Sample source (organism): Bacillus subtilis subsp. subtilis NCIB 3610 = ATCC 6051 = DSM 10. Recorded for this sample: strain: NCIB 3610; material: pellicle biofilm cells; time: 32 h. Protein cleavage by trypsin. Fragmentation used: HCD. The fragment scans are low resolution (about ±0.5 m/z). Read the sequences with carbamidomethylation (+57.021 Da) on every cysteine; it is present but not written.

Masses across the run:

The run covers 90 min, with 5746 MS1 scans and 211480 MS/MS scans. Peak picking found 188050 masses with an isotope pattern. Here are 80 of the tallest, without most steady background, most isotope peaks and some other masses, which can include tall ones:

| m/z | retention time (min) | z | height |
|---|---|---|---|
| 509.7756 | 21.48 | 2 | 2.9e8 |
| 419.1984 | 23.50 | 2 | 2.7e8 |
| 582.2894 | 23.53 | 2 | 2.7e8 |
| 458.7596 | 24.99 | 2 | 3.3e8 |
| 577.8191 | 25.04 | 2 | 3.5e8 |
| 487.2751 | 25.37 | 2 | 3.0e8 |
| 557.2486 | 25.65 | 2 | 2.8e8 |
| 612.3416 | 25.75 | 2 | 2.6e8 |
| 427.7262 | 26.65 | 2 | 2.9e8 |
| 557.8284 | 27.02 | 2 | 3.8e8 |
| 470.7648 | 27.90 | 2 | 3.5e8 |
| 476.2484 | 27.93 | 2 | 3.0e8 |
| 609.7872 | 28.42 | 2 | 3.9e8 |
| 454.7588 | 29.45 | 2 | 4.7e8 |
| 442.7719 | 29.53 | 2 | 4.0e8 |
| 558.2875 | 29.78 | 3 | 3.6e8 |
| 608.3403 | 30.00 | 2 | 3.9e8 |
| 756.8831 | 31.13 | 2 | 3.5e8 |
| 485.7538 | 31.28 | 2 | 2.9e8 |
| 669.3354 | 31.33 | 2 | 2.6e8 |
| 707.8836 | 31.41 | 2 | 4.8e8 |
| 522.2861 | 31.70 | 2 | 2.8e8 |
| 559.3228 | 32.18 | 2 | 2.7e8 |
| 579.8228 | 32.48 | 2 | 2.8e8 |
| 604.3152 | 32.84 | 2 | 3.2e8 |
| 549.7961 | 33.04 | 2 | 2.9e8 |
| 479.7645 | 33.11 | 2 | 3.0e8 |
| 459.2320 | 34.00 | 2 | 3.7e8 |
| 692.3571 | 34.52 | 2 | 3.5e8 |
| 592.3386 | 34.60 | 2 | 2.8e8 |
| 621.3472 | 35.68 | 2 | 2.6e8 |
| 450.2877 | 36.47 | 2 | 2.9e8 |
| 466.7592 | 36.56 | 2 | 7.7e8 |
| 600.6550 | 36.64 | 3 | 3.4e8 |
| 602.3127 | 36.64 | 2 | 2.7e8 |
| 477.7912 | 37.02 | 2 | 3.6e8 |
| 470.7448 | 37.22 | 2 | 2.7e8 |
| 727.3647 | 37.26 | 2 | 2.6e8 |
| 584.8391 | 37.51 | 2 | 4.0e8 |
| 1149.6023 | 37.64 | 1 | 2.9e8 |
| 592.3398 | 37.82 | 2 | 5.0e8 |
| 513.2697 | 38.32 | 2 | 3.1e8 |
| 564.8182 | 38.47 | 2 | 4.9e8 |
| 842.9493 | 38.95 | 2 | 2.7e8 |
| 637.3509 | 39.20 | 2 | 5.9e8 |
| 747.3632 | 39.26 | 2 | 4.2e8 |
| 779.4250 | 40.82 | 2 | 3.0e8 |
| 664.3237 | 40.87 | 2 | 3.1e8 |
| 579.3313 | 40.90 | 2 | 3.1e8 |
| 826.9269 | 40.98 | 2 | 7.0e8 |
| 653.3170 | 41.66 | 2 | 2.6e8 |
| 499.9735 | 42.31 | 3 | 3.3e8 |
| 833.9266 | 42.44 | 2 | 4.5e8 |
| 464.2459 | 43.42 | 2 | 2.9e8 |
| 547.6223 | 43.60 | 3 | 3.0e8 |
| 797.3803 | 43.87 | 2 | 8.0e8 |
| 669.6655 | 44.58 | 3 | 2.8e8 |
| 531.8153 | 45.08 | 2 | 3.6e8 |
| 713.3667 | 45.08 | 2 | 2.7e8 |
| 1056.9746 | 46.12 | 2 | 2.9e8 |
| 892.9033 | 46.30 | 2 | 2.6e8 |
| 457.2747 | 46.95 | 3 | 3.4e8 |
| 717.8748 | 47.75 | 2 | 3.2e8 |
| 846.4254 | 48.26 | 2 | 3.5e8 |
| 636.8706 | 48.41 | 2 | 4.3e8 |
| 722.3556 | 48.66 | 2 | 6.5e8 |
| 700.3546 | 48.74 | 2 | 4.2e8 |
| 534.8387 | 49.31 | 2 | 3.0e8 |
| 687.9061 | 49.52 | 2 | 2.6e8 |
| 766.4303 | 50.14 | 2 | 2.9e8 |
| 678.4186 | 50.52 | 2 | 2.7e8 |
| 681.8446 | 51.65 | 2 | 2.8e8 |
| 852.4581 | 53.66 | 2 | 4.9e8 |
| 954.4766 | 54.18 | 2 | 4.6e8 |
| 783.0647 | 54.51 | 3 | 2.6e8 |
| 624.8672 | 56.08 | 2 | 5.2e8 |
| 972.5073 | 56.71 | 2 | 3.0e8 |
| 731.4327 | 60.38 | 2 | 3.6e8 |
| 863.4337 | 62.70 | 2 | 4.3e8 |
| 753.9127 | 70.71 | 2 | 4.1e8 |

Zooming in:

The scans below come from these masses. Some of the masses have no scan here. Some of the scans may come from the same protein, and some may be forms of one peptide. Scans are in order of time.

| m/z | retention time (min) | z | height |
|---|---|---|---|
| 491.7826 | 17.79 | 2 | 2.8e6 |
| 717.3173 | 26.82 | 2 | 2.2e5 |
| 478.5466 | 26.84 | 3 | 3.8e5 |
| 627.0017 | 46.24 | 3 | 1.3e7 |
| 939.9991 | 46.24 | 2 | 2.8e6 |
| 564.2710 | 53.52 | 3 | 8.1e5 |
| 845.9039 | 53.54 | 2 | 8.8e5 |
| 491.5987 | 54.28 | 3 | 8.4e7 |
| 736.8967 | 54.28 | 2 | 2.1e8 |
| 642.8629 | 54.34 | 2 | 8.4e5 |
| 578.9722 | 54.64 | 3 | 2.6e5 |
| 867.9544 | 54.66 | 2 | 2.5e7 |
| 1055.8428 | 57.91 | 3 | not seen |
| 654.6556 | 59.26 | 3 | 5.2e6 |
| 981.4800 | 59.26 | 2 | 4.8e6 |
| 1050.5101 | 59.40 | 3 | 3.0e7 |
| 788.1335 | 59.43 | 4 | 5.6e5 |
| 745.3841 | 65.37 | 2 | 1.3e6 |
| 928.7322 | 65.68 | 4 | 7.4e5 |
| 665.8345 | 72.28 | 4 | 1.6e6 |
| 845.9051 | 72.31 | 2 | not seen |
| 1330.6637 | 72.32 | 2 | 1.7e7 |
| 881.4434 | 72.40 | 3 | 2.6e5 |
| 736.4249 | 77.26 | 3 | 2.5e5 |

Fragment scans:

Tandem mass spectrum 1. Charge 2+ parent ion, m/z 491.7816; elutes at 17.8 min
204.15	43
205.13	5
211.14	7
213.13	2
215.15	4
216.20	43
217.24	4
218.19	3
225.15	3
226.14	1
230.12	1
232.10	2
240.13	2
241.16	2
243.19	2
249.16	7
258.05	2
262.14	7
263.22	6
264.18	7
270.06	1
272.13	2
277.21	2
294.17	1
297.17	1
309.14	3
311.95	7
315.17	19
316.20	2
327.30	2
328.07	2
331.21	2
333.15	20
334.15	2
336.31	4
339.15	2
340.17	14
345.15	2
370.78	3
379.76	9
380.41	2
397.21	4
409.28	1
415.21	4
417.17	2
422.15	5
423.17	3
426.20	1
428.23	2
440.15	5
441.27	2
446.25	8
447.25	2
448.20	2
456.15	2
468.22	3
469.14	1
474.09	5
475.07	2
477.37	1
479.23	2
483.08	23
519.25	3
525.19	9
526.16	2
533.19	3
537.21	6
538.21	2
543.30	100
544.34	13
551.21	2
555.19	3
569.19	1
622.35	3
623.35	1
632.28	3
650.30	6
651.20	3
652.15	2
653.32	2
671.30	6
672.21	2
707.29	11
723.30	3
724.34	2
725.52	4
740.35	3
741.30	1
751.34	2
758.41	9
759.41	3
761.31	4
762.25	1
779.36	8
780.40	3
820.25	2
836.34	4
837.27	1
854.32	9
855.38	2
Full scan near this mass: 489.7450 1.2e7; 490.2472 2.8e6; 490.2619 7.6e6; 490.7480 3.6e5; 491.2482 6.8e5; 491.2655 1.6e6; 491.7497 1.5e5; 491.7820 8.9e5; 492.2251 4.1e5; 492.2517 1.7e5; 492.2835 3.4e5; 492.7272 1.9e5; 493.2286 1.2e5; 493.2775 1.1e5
Fragment ions: {"543.30": "y5", "204.15": "y2", "333.15": "y3", "315.17": "y3-H2O", "544.34": "y5+i", "758.41": "y7", "525.19": "y5-H2O", "379.76": "y7^2", "779.36": "b7", "446.25": "y4", "650.30": "b6", "671.30": "y6", "537.21": "b5", "440.15": "b4", "422.15": "b4-H2O", "761.31": "b7-H2O", "836.34": "b8", "225.15": "b2", "632.28": "b6-H2O", "622.35": "a6", "740.35": "y7-H2O", "651.20": "b6+i", "780.40": "b7+i", "759.41": "y7+i", "519.25": "b5-H2O", "538.21": "b5+i", "672.21": "y6+i", "526.16": "y5-H2O+i", "441.27": "b4+i", "447.25": "y4+i", "837.27": "b8+i", "762.25": "b7-H2O+i", "741.30": "y7-H2O+i"}
Proposed peptide: E[Dehydrated]ISKPIEGK
Conf.: 0.60
Close rivals: EIS[Dehydrated]KPIEGK 0.30

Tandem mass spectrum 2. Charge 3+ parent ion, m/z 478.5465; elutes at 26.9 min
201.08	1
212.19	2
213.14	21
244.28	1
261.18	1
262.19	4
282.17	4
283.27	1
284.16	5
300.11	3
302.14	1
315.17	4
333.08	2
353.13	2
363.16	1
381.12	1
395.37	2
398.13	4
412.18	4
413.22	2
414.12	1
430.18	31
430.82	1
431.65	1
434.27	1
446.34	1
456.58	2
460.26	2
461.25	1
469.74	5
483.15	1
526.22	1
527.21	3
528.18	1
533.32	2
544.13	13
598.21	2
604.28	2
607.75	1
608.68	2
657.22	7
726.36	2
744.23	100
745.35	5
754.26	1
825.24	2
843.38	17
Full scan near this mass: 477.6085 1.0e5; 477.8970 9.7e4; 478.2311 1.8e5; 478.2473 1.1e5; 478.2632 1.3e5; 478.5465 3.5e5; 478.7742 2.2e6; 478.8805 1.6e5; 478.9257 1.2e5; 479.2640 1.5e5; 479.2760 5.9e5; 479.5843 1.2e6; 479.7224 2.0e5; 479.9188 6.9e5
Fragment ions: {"262.19": "y2", "398.13": "y7^2"}
Proposed peptide: GYASPYMVTDSDK
Conf.: 0.90

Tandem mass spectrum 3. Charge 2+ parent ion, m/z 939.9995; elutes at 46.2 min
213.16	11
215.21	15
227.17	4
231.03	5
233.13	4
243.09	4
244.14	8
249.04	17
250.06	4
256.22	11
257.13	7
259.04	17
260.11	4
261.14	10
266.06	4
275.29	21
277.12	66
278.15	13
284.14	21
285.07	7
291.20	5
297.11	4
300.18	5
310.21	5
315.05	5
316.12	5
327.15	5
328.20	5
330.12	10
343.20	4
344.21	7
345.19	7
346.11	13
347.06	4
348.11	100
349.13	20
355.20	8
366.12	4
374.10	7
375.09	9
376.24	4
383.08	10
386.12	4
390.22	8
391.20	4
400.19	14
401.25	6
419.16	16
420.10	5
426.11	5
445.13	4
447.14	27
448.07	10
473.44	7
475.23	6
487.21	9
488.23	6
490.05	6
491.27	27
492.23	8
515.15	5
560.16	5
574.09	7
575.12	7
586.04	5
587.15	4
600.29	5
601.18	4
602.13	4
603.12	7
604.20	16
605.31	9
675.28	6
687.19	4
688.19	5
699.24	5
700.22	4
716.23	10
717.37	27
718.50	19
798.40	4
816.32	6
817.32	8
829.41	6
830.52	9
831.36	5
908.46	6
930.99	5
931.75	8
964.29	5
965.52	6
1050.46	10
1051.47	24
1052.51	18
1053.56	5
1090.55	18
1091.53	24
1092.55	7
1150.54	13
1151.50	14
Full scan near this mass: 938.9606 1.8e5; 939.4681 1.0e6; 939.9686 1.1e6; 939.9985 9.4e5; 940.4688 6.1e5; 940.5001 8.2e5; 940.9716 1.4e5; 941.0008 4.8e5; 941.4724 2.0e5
Fragment ions: {"348.11": "b3", "277.12": "b2", "717.37": "y6", "491.27": "y4", "447.14": "b4", "275.29": "y2", "1090.55": "y9", "249.04": "a2", "259.04": "b2-H2O", "604.20": "y5", "419.16": "a4", "448.07": "b4+i", "330.12": "b3-H2O", "830.52": "y7", "492.23": "y4+i", "390.22": "y3", "675.28": "b6", "831.36": "y7+i", "560.16": "b5"}
Proposed peptide: M[Oxidation]EAVLDNPYILITDKK
Conf.: 0.99

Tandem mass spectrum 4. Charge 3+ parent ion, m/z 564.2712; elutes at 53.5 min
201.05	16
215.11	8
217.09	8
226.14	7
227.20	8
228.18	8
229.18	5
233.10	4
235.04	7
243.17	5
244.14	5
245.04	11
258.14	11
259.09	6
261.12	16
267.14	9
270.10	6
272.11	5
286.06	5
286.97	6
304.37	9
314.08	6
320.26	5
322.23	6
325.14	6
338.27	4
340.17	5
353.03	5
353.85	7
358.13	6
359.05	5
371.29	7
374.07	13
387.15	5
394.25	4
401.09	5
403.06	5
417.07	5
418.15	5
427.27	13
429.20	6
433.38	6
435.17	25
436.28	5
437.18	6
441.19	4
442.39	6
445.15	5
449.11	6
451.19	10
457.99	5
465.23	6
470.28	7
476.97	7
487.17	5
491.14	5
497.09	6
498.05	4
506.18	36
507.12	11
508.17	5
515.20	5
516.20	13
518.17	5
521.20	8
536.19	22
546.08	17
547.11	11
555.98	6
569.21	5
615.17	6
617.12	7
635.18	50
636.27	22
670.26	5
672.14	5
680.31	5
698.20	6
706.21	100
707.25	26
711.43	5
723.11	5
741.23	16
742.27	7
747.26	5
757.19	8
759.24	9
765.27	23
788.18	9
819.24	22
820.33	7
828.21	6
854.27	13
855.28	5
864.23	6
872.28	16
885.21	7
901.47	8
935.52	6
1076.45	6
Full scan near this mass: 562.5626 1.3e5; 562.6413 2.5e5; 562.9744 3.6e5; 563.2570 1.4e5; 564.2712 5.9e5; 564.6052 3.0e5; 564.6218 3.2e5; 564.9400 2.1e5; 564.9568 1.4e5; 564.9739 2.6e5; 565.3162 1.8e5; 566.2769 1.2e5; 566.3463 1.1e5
Fragment ions: {"706.21": "y6", "635.18": "y5", "506.18": "y4", "707.25": "y6+i", "435.17": "y3", "819.24": "y7", "636.27": "y5+i", "741.23": "b8-H2O", "872.28": "b9", "854.27": "b9-H2O", "516.20": "b5", "507.12": "y4+i", "258.14": "b3", "759.24": "b8", "742.27": "b8-H2O+i", "820.33": "y7+i", "615.17": "b6", "1076.45": "y10", "855.28": "b9-H2O+i", "387.15": "b4", "672.14": "b7", "436.28": "y3+i"}
Proposed peptide: AADEEVGSLIAEAMER
Conf.: 0.99

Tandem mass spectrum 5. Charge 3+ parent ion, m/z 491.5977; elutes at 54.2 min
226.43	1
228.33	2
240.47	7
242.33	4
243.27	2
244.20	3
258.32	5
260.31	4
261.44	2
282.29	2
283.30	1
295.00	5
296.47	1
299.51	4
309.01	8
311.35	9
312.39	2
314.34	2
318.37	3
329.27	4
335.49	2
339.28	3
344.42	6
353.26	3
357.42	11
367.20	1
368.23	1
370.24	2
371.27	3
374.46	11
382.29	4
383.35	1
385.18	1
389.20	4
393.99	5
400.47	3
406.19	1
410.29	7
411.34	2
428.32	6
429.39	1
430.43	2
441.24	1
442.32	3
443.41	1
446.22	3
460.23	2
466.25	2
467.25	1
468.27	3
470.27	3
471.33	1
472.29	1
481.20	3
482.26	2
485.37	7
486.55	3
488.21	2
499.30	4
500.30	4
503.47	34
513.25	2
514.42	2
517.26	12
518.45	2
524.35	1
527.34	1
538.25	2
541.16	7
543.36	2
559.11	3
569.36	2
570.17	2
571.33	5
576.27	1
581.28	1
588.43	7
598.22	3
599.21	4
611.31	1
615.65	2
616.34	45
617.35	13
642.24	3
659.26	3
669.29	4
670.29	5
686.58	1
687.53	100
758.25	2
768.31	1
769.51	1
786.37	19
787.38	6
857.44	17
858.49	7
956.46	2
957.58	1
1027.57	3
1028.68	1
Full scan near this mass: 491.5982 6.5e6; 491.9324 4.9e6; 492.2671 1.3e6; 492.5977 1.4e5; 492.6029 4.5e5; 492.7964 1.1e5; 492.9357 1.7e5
Fragment ions: {"687.53": "y6", "616.34": "y5 or b6", "503.47": "y4", "786.37": "b8 or y7", "857.44": "b9 or y8", "517.26": "b5", "374.46": "y3", "357.42": "y3-NH3", "485.37": "y4-H2O", "260.31": "y2", "446.22": "b4", "1027.57": "y10", "486.55": "y4-H2O+i", "518.45": "b5+i", "1028.68": "y10+i"}
Proposed peptide: GMEQAVAVAIENLK
Conf.: 0.99

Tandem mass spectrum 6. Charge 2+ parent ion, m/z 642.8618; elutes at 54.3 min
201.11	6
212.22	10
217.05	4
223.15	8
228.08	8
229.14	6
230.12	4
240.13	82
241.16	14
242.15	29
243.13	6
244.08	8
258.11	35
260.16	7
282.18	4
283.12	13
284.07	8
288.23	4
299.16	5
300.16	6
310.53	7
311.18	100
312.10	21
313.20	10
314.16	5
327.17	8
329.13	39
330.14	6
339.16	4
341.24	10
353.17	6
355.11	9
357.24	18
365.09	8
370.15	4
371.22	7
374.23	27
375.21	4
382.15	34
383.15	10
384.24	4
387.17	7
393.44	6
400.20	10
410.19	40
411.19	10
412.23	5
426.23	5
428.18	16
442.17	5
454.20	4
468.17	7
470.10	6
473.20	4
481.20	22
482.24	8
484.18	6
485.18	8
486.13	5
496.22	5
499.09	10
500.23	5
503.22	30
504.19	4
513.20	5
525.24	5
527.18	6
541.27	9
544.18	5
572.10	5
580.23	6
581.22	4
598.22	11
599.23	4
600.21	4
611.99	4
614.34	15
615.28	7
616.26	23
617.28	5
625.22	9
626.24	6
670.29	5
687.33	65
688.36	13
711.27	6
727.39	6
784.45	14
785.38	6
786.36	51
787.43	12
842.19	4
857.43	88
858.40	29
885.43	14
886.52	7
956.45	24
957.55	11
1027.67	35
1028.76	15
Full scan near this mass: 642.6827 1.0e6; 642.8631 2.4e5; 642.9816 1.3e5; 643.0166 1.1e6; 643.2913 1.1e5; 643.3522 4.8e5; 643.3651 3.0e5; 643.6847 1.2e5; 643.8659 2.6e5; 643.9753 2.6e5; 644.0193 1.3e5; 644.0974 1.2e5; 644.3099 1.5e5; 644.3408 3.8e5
Compared with scan 5, this peptide measures about 188.06 Da lighter. The peaks in common include that scan's y2, y3, y4, y6 and y10. Shifted by that mass: scan 5's b4 to 258.11 (b2 here), b5 to 329.13 (b3 here).
Fragment ions: {"857.43": "y8", "240.13": "b2-H2O", "687.33": "y6", "786.36": "y7", "410.19": "b4-H2O", "329.13": "b3", "1027.67": "y10", "258.11": "b2", "503.22": "y4", "858.40": "y8+i", "242.15": "y2-H2O", "374.23": "y3", "956.45": "y9", "616.26": "y5", "481.20": "b5-H2O", "357.24": "y3-NH3", "428.18": "b4", "1028.76": "y10+i", "688.36": "y6+i", "787.43": "y7+i", "598.22": "b6", "957.55": "y9+i", "499.09": "b5", "400.20": "a4", "485.18": "y4-H2O", "260.16": "y2", "580.23": "b6-H2O", "617.28": "y5+i", "670.29": "y6-NH3", "504.19": "y4+i", "375.21": "y3+i"}
Proposed peptide: EQAVAVAIENLK
Conf.: 0.99

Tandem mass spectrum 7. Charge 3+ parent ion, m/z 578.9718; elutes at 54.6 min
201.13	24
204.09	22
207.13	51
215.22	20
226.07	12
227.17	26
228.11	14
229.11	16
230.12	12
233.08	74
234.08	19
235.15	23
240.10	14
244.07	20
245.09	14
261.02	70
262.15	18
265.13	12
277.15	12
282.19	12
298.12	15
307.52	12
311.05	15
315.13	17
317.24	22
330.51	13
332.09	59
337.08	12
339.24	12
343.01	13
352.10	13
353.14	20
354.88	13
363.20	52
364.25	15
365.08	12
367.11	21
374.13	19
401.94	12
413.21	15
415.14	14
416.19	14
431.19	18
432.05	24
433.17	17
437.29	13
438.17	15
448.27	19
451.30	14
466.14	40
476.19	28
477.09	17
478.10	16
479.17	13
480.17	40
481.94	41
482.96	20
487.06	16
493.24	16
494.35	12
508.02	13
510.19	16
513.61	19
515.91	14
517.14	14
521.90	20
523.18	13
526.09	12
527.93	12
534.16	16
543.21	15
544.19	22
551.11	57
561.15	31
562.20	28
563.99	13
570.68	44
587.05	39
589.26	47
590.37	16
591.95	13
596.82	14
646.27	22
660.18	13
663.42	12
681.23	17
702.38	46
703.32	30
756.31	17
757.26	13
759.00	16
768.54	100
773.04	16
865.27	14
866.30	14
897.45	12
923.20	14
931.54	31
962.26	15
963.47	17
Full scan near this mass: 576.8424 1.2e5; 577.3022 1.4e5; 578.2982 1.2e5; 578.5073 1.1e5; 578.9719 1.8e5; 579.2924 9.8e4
Fragment ions: {"233.08": "a2", "261.02": "b2", "332.09": "b3", "363.20": "y3", "589.26": "y5", "702.38": "y6", "481.94": "y8^2", "476.19": "y4", "544.19": "b5", "431.19": "b4", "590.37": "y5+i", "364.25": "y3+i", "517.14": "b9^2"}
Proposed peptide: MEAVLDNPYILITDK
Conf.: 0.99

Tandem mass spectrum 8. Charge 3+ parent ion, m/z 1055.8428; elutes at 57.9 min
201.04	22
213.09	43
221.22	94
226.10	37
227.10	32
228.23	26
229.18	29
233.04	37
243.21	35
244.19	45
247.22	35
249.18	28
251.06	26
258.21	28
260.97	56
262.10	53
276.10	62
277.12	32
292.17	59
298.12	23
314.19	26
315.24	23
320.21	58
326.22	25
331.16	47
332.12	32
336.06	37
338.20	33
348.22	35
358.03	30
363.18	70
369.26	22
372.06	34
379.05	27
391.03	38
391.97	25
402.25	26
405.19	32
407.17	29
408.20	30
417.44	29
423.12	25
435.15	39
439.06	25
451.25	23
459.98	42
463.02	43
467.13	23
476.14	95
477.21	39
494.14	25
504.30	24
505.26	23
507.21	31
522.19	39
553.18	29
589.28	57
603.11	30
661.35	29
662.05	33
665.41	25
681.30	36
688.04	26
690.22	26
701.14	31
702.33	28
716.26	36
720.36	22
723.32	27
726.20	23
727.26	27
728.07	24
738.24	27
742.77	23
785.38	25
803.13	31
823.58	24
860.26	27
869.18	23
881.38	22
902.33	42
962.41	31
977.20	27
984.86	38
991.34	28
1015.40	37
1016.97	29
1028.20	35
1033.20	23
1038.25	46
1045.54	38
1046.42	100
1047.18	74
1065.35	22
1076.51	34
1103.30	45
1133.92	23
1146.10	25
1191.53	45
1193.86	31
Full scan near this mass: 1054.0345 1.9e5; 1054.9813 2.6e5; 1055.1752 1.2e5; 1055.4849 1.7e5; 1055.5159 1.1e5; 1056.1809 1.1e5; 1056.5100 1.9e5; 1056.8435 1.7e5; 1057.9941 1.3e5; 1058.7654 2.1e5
Fragment ions: {"476.14": "b5 or y4", "363.18": "y3", "292.17": "b3", "589.28": "y5", "262.10": "y2", "1191.53": "y10", "1045.54": "b19^2", "716.26": "b13^2", "1076.51": "y9", "962.41": "y8", "379.05": "b4", "1033.20": "y18^2"}
Proposed peptide: GYASPYM[Oxidation]VTDSDKMEAVLDNPYILITDK
Conf.: 0.70
Close rivals: GYASPYMVTDSDKM[Oxidation]EAVLDNPYILITDK 0.30

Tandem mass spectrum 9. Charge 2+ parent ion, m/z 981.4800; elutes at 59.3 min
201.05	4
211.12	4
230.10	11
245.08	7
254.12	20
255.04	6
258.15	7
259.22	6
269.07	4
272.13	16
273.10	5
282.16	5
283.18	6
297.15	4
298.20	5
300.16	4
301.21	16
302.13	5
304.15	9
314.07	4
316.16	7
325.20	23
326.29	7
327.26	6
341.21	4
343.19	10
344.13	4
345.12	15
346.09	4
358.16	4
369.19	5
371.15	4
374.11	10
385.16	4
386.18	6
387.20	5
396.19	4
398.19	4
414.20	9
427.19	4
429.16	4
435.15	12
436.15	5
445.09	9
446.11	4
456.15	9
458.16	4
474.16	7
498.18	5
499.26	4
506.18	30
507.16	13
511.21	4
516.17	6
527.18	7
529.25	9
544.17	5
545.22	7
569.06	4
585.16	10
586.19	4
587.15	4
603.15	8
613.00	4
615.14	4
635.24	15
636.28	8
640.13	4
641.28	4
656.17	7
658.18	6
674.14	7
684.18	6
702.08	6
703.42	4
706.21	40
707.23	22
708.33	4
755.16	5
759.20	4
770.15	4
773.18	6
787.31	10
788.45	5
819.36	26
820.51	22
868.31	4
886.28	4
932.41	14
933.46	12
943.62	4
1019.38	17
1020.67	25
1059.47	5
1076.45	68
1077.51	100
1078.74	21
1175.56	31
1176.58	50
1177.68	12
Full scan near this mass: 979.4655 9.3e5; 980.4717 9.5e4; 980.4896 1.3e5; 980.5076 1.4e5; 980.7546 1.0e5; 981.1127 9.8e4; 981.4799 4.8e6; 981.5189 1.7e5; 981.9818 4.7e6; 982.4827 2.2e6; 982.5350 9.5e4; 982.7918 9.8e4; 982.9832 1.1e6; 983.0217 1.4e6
Against scan 4, this peptide measures about 271.15 Da heavier. Shared peaks include scan 4's y3, y4, y5, y6, y7 and y10. Shifted by that mass: scan 4's b3 to 529.25 (b6 here), b4 to 658.18 (b7 here), b5 to 787.31 (b8 here), b6 to 886.28 (b9 here).
Fragment ions: {"1076.45": "y10", "706.21": "y6", "1175.56": "y11", "506.18": "y4", "819.36": "y7", "325.20": "b4-H2O", "707.23": "y6+i", "254.12": "b3-H2O", "1019.38": "y9", "272.13": "b3", "635.24": "y5", "932.41": "y8", "507.16": "y4+i", "435.15": "y3", "343.19": "b4", "787.31": "b8", "414.20": "b5", "529.25": "b6", "304.15": "y2", "636.28": "y5+i", "658.18": "b7", "386.18": "a5", "788.45": "b8+i", "436.15": "y3+i", "1059.47": "y10-NH3", "396.19": "b5-H2O", "886.28": "b9", "511.21": "b6-H2O", "868.31": "b9-H2O"}
Proposed peptide: AISAADEEVGSLIAEAMER
Conf.: 0.99

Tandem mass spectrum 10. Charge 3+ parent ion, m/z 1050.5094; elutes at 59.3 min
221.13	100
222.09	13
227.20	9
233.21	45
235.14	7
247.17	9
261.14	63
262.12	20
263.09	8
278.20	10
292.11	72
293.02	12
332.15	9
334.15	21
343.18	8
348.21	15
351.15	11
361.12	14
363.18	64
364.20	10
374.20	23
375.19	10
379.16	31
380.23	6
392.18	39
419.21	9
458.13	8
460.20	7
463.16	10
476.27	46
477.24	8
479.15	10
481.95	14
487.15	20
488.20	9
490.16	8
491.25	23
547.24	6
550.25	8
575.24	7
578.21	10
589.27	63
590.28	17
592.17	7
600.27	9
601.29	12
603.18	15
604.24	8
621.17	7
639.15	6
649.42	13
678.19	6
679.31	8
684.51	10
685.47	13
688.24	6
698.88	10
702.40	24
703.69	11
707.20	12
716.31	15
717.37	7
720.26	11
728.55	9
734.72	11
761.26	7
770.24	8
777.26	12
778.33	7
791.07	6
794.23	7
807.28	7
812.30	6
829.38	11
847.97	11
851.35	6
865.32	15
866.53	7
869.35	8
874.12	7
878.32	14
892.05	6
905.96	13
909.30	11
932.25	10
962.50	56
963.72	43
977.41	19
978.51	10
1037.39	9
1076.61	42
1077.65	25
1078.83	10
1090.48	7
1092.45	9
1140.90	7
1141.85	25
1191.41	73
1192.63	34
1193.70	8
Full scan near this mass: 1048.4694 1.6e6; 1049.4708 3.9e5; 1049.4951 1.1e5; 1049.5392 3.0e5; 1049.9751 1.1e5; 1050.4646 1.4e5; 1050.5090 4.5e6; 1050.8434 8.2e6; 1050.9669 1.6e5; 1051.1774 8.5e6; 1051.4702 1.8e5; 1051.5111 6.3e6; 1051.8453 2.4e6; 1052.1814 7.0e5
Compared with scan 7, this peptide measures about 1414.61 Da heavier. Recurring here: that scan's y3, y4, y5, y6 and y8^2.
Fragment ions: {"221.13": "b2", "1191.41": "y10", "292.11": "b3", "363.18": "y3", "589.27": "y5", "962.50": "y8", "476.27": "y4", "1076.61": "y9", "379.16": "b4", "1077.65": "y9+i", "702.40": "y6", "262.12": "y2", "590.28": "y5+i", "481.95": "y8^2", "361.12": "b4-H2O", "829.38": "b15-H2O^2", "351.15": "a4", "364.20": "y3+i", "932.25": "y16^2", "1037.39": "b19^2", "770.24": "b7", "477.24": "y4+i", "869.35": "b8", "874.12": "b16^2", "621.17": "b6-H2O", "1090.48": "y19^2", "851.35": "b8-H2O", "639.15": "b6", "380.23": "b4+i"}
Proposed peptide: GYASPYMVTDSDKMEAVLDNPYILITDK
Conf.: 0.99

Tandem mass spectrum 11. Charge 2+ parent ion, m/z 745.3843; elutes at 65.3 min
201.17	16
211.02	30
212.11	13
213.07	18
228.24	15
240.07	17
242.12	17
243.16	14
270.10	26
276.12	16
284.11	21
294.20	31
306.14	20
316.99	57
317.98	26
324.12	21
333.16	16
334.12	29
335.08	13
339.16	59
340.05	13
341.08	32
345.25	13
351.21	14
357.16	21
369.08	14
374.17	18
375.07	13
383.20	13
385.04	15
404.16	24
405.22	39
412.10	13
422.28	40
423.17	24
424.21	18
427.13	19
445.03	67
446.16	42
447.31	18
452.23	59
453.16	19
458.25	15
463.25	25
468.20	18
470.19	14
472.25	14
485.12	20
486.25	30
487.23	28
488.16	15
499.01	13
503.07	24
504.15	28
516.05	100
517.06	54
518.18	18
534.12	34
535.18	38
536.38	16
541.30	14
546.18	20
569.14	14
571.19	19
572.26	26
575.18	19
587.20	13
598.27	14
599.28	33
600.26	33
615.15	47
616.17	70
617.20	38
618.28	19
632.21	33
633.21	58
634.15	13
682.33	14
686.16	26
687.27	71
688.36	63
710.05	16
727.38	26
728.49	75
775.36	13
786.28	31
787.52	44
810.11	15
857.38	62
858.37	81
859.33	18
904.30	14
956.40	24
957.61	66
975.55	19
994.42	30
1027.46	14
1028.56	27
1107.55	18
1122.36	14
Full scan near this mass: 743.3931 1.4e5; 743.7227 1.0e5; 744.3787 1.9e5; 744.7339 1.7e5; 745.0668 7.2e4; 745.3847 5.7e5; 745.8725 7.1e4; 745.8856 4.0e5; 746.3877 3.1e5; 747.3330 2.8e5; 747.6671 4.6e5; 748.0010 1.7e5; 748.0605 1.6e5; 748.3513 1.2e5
Compared with scan 5, the neutral mass is about 16.98 Da heavier. Shared peaks include that scan's y3, y4, y6 and y10. Shifted by that mass: scan 5's b5 to 534.12.
Fragment ions: {"516.05": "b5-H2O", "687.27": "y6", "616.17": "y5", "445.03": "b4-H2O", "857.38": "y8", "633.21": "b6", "615.15": "b6-H2O", "534.12": "b5", "786.28": "y7", "334.12": "b3", "686.16": "b7-H2O", "956.40": "y9", "503.07": "y4", "485.12": "y4-H2O", "374.17": "y3", "242.12": "y2-H2O", "1027.46": "y10", "598.27": "y5-H2O", "634.15": "b6+i"}
Proposed peptide: GM[Oxidation]EQ[Deamidated]AVAVAIENLK
Conf.: 0.75
Close rivals: GM[Oxidation]EQAVAVAIEN[Deamidated]LK 0.15

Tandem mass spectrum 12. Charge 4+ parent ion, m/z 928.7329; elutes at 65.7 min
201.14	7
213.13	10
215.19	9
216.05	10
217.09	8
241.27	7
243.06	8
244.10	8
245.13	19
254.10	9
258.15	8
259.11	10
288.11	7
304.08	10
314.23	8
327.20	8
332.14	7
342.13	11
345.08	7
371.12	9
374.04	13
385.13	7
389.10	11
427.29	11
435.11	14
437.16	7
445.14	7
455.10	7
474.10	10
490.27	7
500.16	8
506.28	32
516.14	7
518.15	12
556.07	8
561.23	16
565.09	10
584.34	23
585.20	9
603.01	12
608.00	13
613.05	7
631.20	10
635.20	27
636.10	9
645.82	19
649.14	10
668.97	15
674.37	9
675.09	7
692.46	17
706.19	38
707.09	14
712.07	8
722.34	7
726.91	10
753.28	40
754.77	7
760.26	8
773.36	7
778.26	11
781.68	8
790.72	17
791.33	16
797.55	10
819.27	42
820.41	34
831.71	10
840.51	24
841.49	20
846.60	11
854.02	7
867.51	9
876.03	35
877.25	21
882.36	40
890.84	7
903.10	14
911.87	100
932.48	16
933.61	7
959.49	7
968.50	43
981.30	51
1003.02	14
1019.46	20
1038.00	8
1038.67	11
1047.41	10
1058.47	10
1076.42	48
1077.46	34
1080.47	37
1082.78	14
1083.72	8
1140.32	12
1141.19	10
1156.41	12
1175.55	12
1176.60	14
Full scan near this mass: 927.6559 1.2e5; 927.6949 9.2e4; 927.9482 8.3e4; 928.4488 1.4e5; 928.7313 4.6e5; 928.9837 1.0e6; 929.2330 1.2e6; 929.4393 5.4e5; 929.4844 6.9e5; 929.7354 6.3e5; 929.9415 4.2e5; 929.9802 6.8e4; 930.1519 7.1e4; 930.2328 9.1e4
Fragment ions: none
Proposed peptide: no reliable match

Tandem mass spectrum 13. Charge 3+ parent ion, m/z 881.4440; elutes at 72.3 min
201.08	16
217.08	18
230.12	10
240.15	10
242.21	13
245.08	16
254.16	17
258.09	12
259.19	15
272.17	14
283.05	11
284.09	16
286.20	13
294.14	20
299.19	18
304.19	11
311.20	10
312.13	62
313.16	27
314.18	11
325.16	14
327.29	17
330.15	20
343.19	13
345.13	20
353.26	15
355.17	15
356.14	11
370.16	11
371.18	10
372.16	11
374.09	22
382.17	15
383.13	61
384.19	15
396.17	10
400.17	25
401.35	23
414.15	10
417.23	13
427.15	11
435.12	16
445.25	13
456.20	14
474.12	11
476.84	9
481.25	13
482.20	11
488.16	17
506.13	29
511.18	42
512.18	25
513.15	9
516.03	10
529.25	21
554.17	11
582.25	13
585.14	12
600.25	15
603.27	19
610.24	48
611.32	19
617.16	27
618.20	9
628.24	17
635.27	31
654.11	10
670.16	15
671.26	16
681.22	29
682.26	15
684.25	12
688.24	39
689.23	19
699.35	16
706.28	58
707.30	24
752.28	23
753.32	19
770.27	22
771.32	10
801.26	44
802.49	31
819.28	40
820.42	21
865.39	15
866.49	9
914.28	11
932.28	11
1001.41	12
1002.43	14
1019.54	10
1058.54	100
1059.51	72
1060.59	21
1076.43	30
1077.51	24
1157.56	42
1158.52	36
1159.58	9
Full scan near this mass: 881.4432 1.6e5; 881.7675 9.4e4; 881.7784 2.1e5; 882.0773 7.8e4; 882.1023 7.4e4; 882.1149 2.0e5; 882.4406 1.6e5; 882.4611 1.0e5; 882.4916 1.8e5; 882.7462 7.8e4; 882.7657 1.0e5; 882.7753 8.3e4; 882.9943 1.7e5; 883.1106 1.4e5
Fragment ions: none
Proposed peptide: none found

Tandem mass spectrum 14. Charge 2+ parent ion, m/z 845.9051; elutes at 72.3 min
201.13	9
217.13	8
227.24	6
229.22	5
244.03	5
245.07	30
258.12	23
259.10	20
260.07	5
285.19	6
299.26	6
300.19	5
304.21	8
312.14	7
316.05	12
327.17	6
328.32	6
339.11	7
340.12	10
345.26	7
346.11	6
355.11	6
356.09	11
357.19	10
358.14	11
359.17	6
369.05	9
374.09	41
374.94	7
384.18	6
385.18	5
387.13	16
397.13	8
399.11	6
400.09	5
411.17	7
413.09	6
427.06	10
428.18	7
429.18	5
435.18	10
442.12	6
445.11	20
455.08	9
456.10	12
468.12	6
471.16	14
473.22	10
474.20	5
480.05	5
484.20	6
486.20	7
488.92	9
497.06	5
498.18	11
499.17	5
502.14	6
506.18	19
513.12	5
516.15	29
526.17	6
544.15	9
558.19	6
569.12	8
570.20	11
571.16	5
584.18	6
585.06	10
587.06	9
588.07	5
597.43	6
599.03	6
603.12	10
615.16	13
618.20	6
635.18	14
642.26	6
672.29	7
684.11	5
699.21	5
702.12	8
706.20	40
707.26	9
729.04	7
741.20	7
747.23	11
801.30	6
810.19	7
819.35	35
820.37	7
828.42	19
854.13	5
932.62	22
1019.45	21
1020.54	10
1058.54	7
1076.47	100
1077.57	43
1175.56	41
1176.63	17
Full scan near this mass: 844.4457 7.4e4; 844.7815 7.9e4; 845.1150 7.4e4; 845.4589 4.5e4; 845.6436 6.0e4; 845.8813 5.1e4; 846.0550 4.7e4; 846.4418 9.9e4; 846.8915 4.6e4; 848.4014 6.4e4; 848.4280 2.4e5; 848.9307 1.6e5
The same neutral mass as scan 4, at another charge, but 19 min later. Recurring here: that scan's b6, b7, y3, y4, y5, y6, y7 and y10.
Fragment ions: {"1076.47": "y10", "1077.57": "y10+i", "1175.56": "y11", "706.20": "y6", "819.35": "y7", "516.15": "b5", "258.12": "b3", "1019.45": "y9", "506.18": "y4", "1176.63": "y11+i", "387.13": "b4", "635.18": "y5", "615.16": "b6", "498.18": "b5-H2O", "435.18": "y3", "1020.54": "y9+i", "369.05": "b4-H2O", "707.26": "y6+i", "304.21": "y2", "1058.54": "y10-H2O", "820.37": "y7+i", "672.29": "b7", "741.20": "b8-H2O", "618.20": "y5-NH3"}
Proposed peptide: AADEEVGSLIAEAMER
Conf.: 0.99

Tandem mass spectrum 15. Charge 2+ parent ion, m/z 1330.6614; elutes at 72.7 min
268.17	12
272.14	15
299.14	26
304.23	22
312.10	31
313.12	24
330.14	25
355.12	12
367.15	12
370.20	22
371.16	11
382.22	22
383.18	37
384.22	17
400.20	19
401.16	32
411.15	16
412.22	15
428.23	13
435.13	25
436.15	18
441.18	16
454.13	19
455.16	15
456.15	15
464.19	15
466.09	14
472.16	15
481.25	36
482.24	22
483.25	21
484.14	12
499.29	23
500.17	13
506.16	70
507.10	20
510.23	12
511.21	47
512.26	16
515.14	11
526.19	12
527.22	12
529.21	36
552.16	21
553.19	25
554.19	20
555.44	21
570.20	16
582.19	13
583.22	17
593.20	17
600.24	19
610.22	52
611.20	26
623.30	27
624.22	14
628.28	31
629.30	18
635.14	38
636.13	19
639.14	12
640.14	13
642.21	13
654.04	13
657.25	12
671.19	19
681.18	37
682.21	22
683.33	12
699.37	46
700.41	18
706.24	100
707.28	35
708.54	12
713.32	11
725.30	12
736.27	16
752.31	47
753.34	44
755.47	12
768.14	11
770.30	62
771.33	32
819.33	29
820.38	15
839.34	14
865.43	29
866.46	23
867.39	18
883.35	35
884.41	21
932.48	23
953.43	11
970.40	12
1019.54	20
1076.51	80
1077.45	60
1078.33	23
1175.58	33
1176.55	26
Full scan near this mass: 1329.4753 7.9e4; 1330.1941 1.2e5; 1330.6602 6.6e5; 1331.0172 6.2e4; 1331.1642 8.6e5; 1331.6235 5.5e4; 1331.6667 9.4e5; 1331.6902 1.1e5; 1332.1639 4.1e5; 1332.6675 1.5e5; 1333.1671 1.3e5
Compared with scan 9, the neutral mass is about 698.36 Da heavier. Shared peaks include that scan's y4, y5, y6, y7, y8, y9, y10 and y11. Moved by the same mass: that scan's b3 to 970.40 (b10 here).
Fragment ions: {"706.24": "y6", "1076.51": "y10", "506.16": "y4", "770.30": "b8", "1077.45": "y10+i", "610.22": "b6-H2O", "511.21": "b5-H2O", "752.31": "b8-H2O", "699.37": "b7", "635.14": "y5", "383.18": "b4-H2O", "529.21": "b5", "707.28": "y6+i", "883.35": "b9", "1175.58": "y11", "771.33": "b8+i", "401.16": "b4", "628.28": "b6", "312.10": "b3-H2O", "819.33": "y7", "865.43": "b9-H2O", "1176.55": "y11+i", "435.13": "y3", "330.14": "b3", "932.48": "y8", "304.23": "y2", "884.41": "b9+i", "507.10": "y4+i", "1019.54": "y9", "600.24": "a6", "636.13": "y5+i", "700.41": "b7+i", "820.38": "y7+i", "970.40": "b10", "953.43": "b10-NH3"}
Proposed peptide: ESIAQVAAISAADEEVGSLIAEAMER
Conf.: 0.99

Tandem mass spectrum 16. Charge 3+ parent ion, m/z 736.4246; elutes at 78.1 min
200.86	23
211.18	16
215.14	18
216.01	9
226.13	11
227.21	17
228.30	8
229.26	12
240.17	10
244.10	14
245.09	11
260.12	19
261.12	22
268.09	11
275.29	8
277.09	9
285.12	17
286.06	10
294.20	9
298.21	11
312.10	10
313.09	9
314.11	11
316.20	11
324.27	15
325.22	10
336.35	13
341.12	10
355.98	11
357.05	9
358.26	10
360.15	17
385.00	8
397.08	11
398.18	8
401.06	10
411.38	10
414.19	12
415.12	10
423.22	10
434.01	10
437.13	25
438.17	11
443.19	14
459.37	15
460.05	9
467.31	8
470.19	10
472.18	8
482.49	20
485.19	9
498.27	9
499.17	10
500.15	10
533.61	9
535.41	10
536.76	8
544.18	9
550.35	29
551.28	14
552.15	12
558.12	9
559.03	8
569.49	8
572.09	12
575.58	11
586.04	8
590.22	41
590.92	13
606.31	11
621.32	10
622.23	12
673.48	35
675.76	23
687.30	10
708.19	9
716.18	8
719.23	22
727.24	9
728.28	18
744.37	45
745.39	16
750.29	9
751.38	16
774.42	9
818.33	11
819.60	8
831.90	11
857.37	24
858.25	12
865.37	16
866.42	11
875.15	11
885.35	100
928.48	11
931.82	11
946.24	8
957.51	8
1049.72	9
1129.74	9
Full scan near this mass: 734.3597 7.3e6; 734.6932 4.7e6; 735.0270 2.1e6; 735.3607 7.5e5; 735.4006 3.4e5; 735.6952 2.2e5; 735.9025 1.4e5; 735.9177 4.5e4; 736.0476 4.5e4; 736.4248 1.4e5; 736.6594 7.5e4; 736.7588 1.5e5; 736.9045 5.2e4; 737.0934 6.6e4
Fragment ions: {"744.37": "y7", "673.48": "y6", "550.35": "b5", "437.13": "b4", "857.37": "y8", "261.12": "y2", "360.15": "y3", "865.37": "b8", "745.39": "y7+i", "211.18": "b2", "459.37": "y4", "324.27": "b3", "551.28": "b5+i", "622.23": "y12^2", "858.25": "y8+i", "875.15": "b17^2", "928.48": "y9", "866.42": "b8+i", "621.32": "b6", "558.12": "y11^2", "750.29": "b7"}
Proposed peptide: PLLLIAEDVEGEALATLVVNK
Conf.: 0.80
Close rivals: PLLIIAEDVEGEALATLVVNK 0.15

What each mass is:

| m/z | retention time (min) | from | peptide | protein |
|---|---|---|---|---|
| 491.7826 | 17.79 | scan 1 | E[Dehydrated]ISKPIEGK (site uncertain) | groEL |
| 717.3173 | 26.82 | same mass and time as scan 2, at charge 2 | GYASPYMVTDSDK | groEL |
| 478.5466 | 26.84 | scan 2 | GYASPYMVTDSDK | groEL |
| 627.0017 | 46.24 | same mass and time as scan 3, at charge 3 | M[Oxidation]EAVLDNPYILITDKK | groEL |
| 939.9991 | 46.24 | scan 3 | M[Oxidation]EAVLDNPYILITDKK | groEL |
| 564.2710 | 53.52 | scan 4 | AADEEVGSLIAEAMER | groEL |
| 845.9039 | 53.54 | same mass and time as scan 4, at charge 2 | AADEEVGSLIAEAMER | groEL |
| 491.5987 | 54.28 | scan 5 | GMEQAVAVAIENLK | groEL |
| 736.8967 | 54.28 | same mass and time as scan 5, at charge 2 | GMEQAVAVAIENLK | groEL |
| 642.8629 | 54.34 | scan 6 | EQAVAVAIENLK | groEL |
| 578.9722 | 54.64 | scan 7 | MEAVLDNPYILITDK | groEL |
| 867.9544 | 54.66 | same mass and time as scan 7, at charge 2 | MEAVLDNPYILITDK | groEL |
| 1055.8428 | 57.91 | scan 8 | GYASPYM[Oxidation]VTDSDKMEAVLDNPYILITDK (site uncertain) | groEL |
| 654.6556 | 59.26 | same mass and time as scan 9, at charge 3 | AISAADEEVGSLIAEAMER | groEL |
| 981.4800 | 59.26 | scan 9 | AISAADEEVGSLIAEAMER | groEL |
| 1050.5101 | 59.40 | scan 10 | GYASPYMVTDSDKMEAVLDNPYILITDK | groEL |
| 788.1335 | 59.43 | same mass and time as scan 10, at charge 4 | GYASPYMVTDSDKMEAVLDNPYILITDK | groEL |
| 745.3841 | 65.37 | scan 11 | GM[Oxidation]EQ[Deamidated]AVAVAIENLK (site uncertain) | groEL |
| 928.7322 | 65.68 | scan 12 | unassigned | - |
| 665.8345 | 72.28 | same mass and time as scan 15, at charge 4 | ESIAQVAAISAADEEVGSLIAEAMER | groEL |
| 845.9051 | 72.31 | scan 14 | AADEEVGSLIAEAMER | groEL |
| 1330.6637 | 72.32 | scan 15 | ESIAQVAAISAADEEVGSLIAEAMER | groEL |
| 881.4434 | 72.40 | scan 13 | unassigned | - |
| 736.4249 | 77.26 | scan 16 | PLLLIAEDVEGEALATLVVNK (I or L uncertain) | groEL |

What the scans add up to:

- Scans 1, 2, 3, 4, 5, 6, 7, 8, 9, 10, 11, 14, 15 and 16: 11 peptides of Chaperonin GroEL (groEL, P28598). These scans cover residues 118-166, 196-224 and 244-264 of its 544 residues.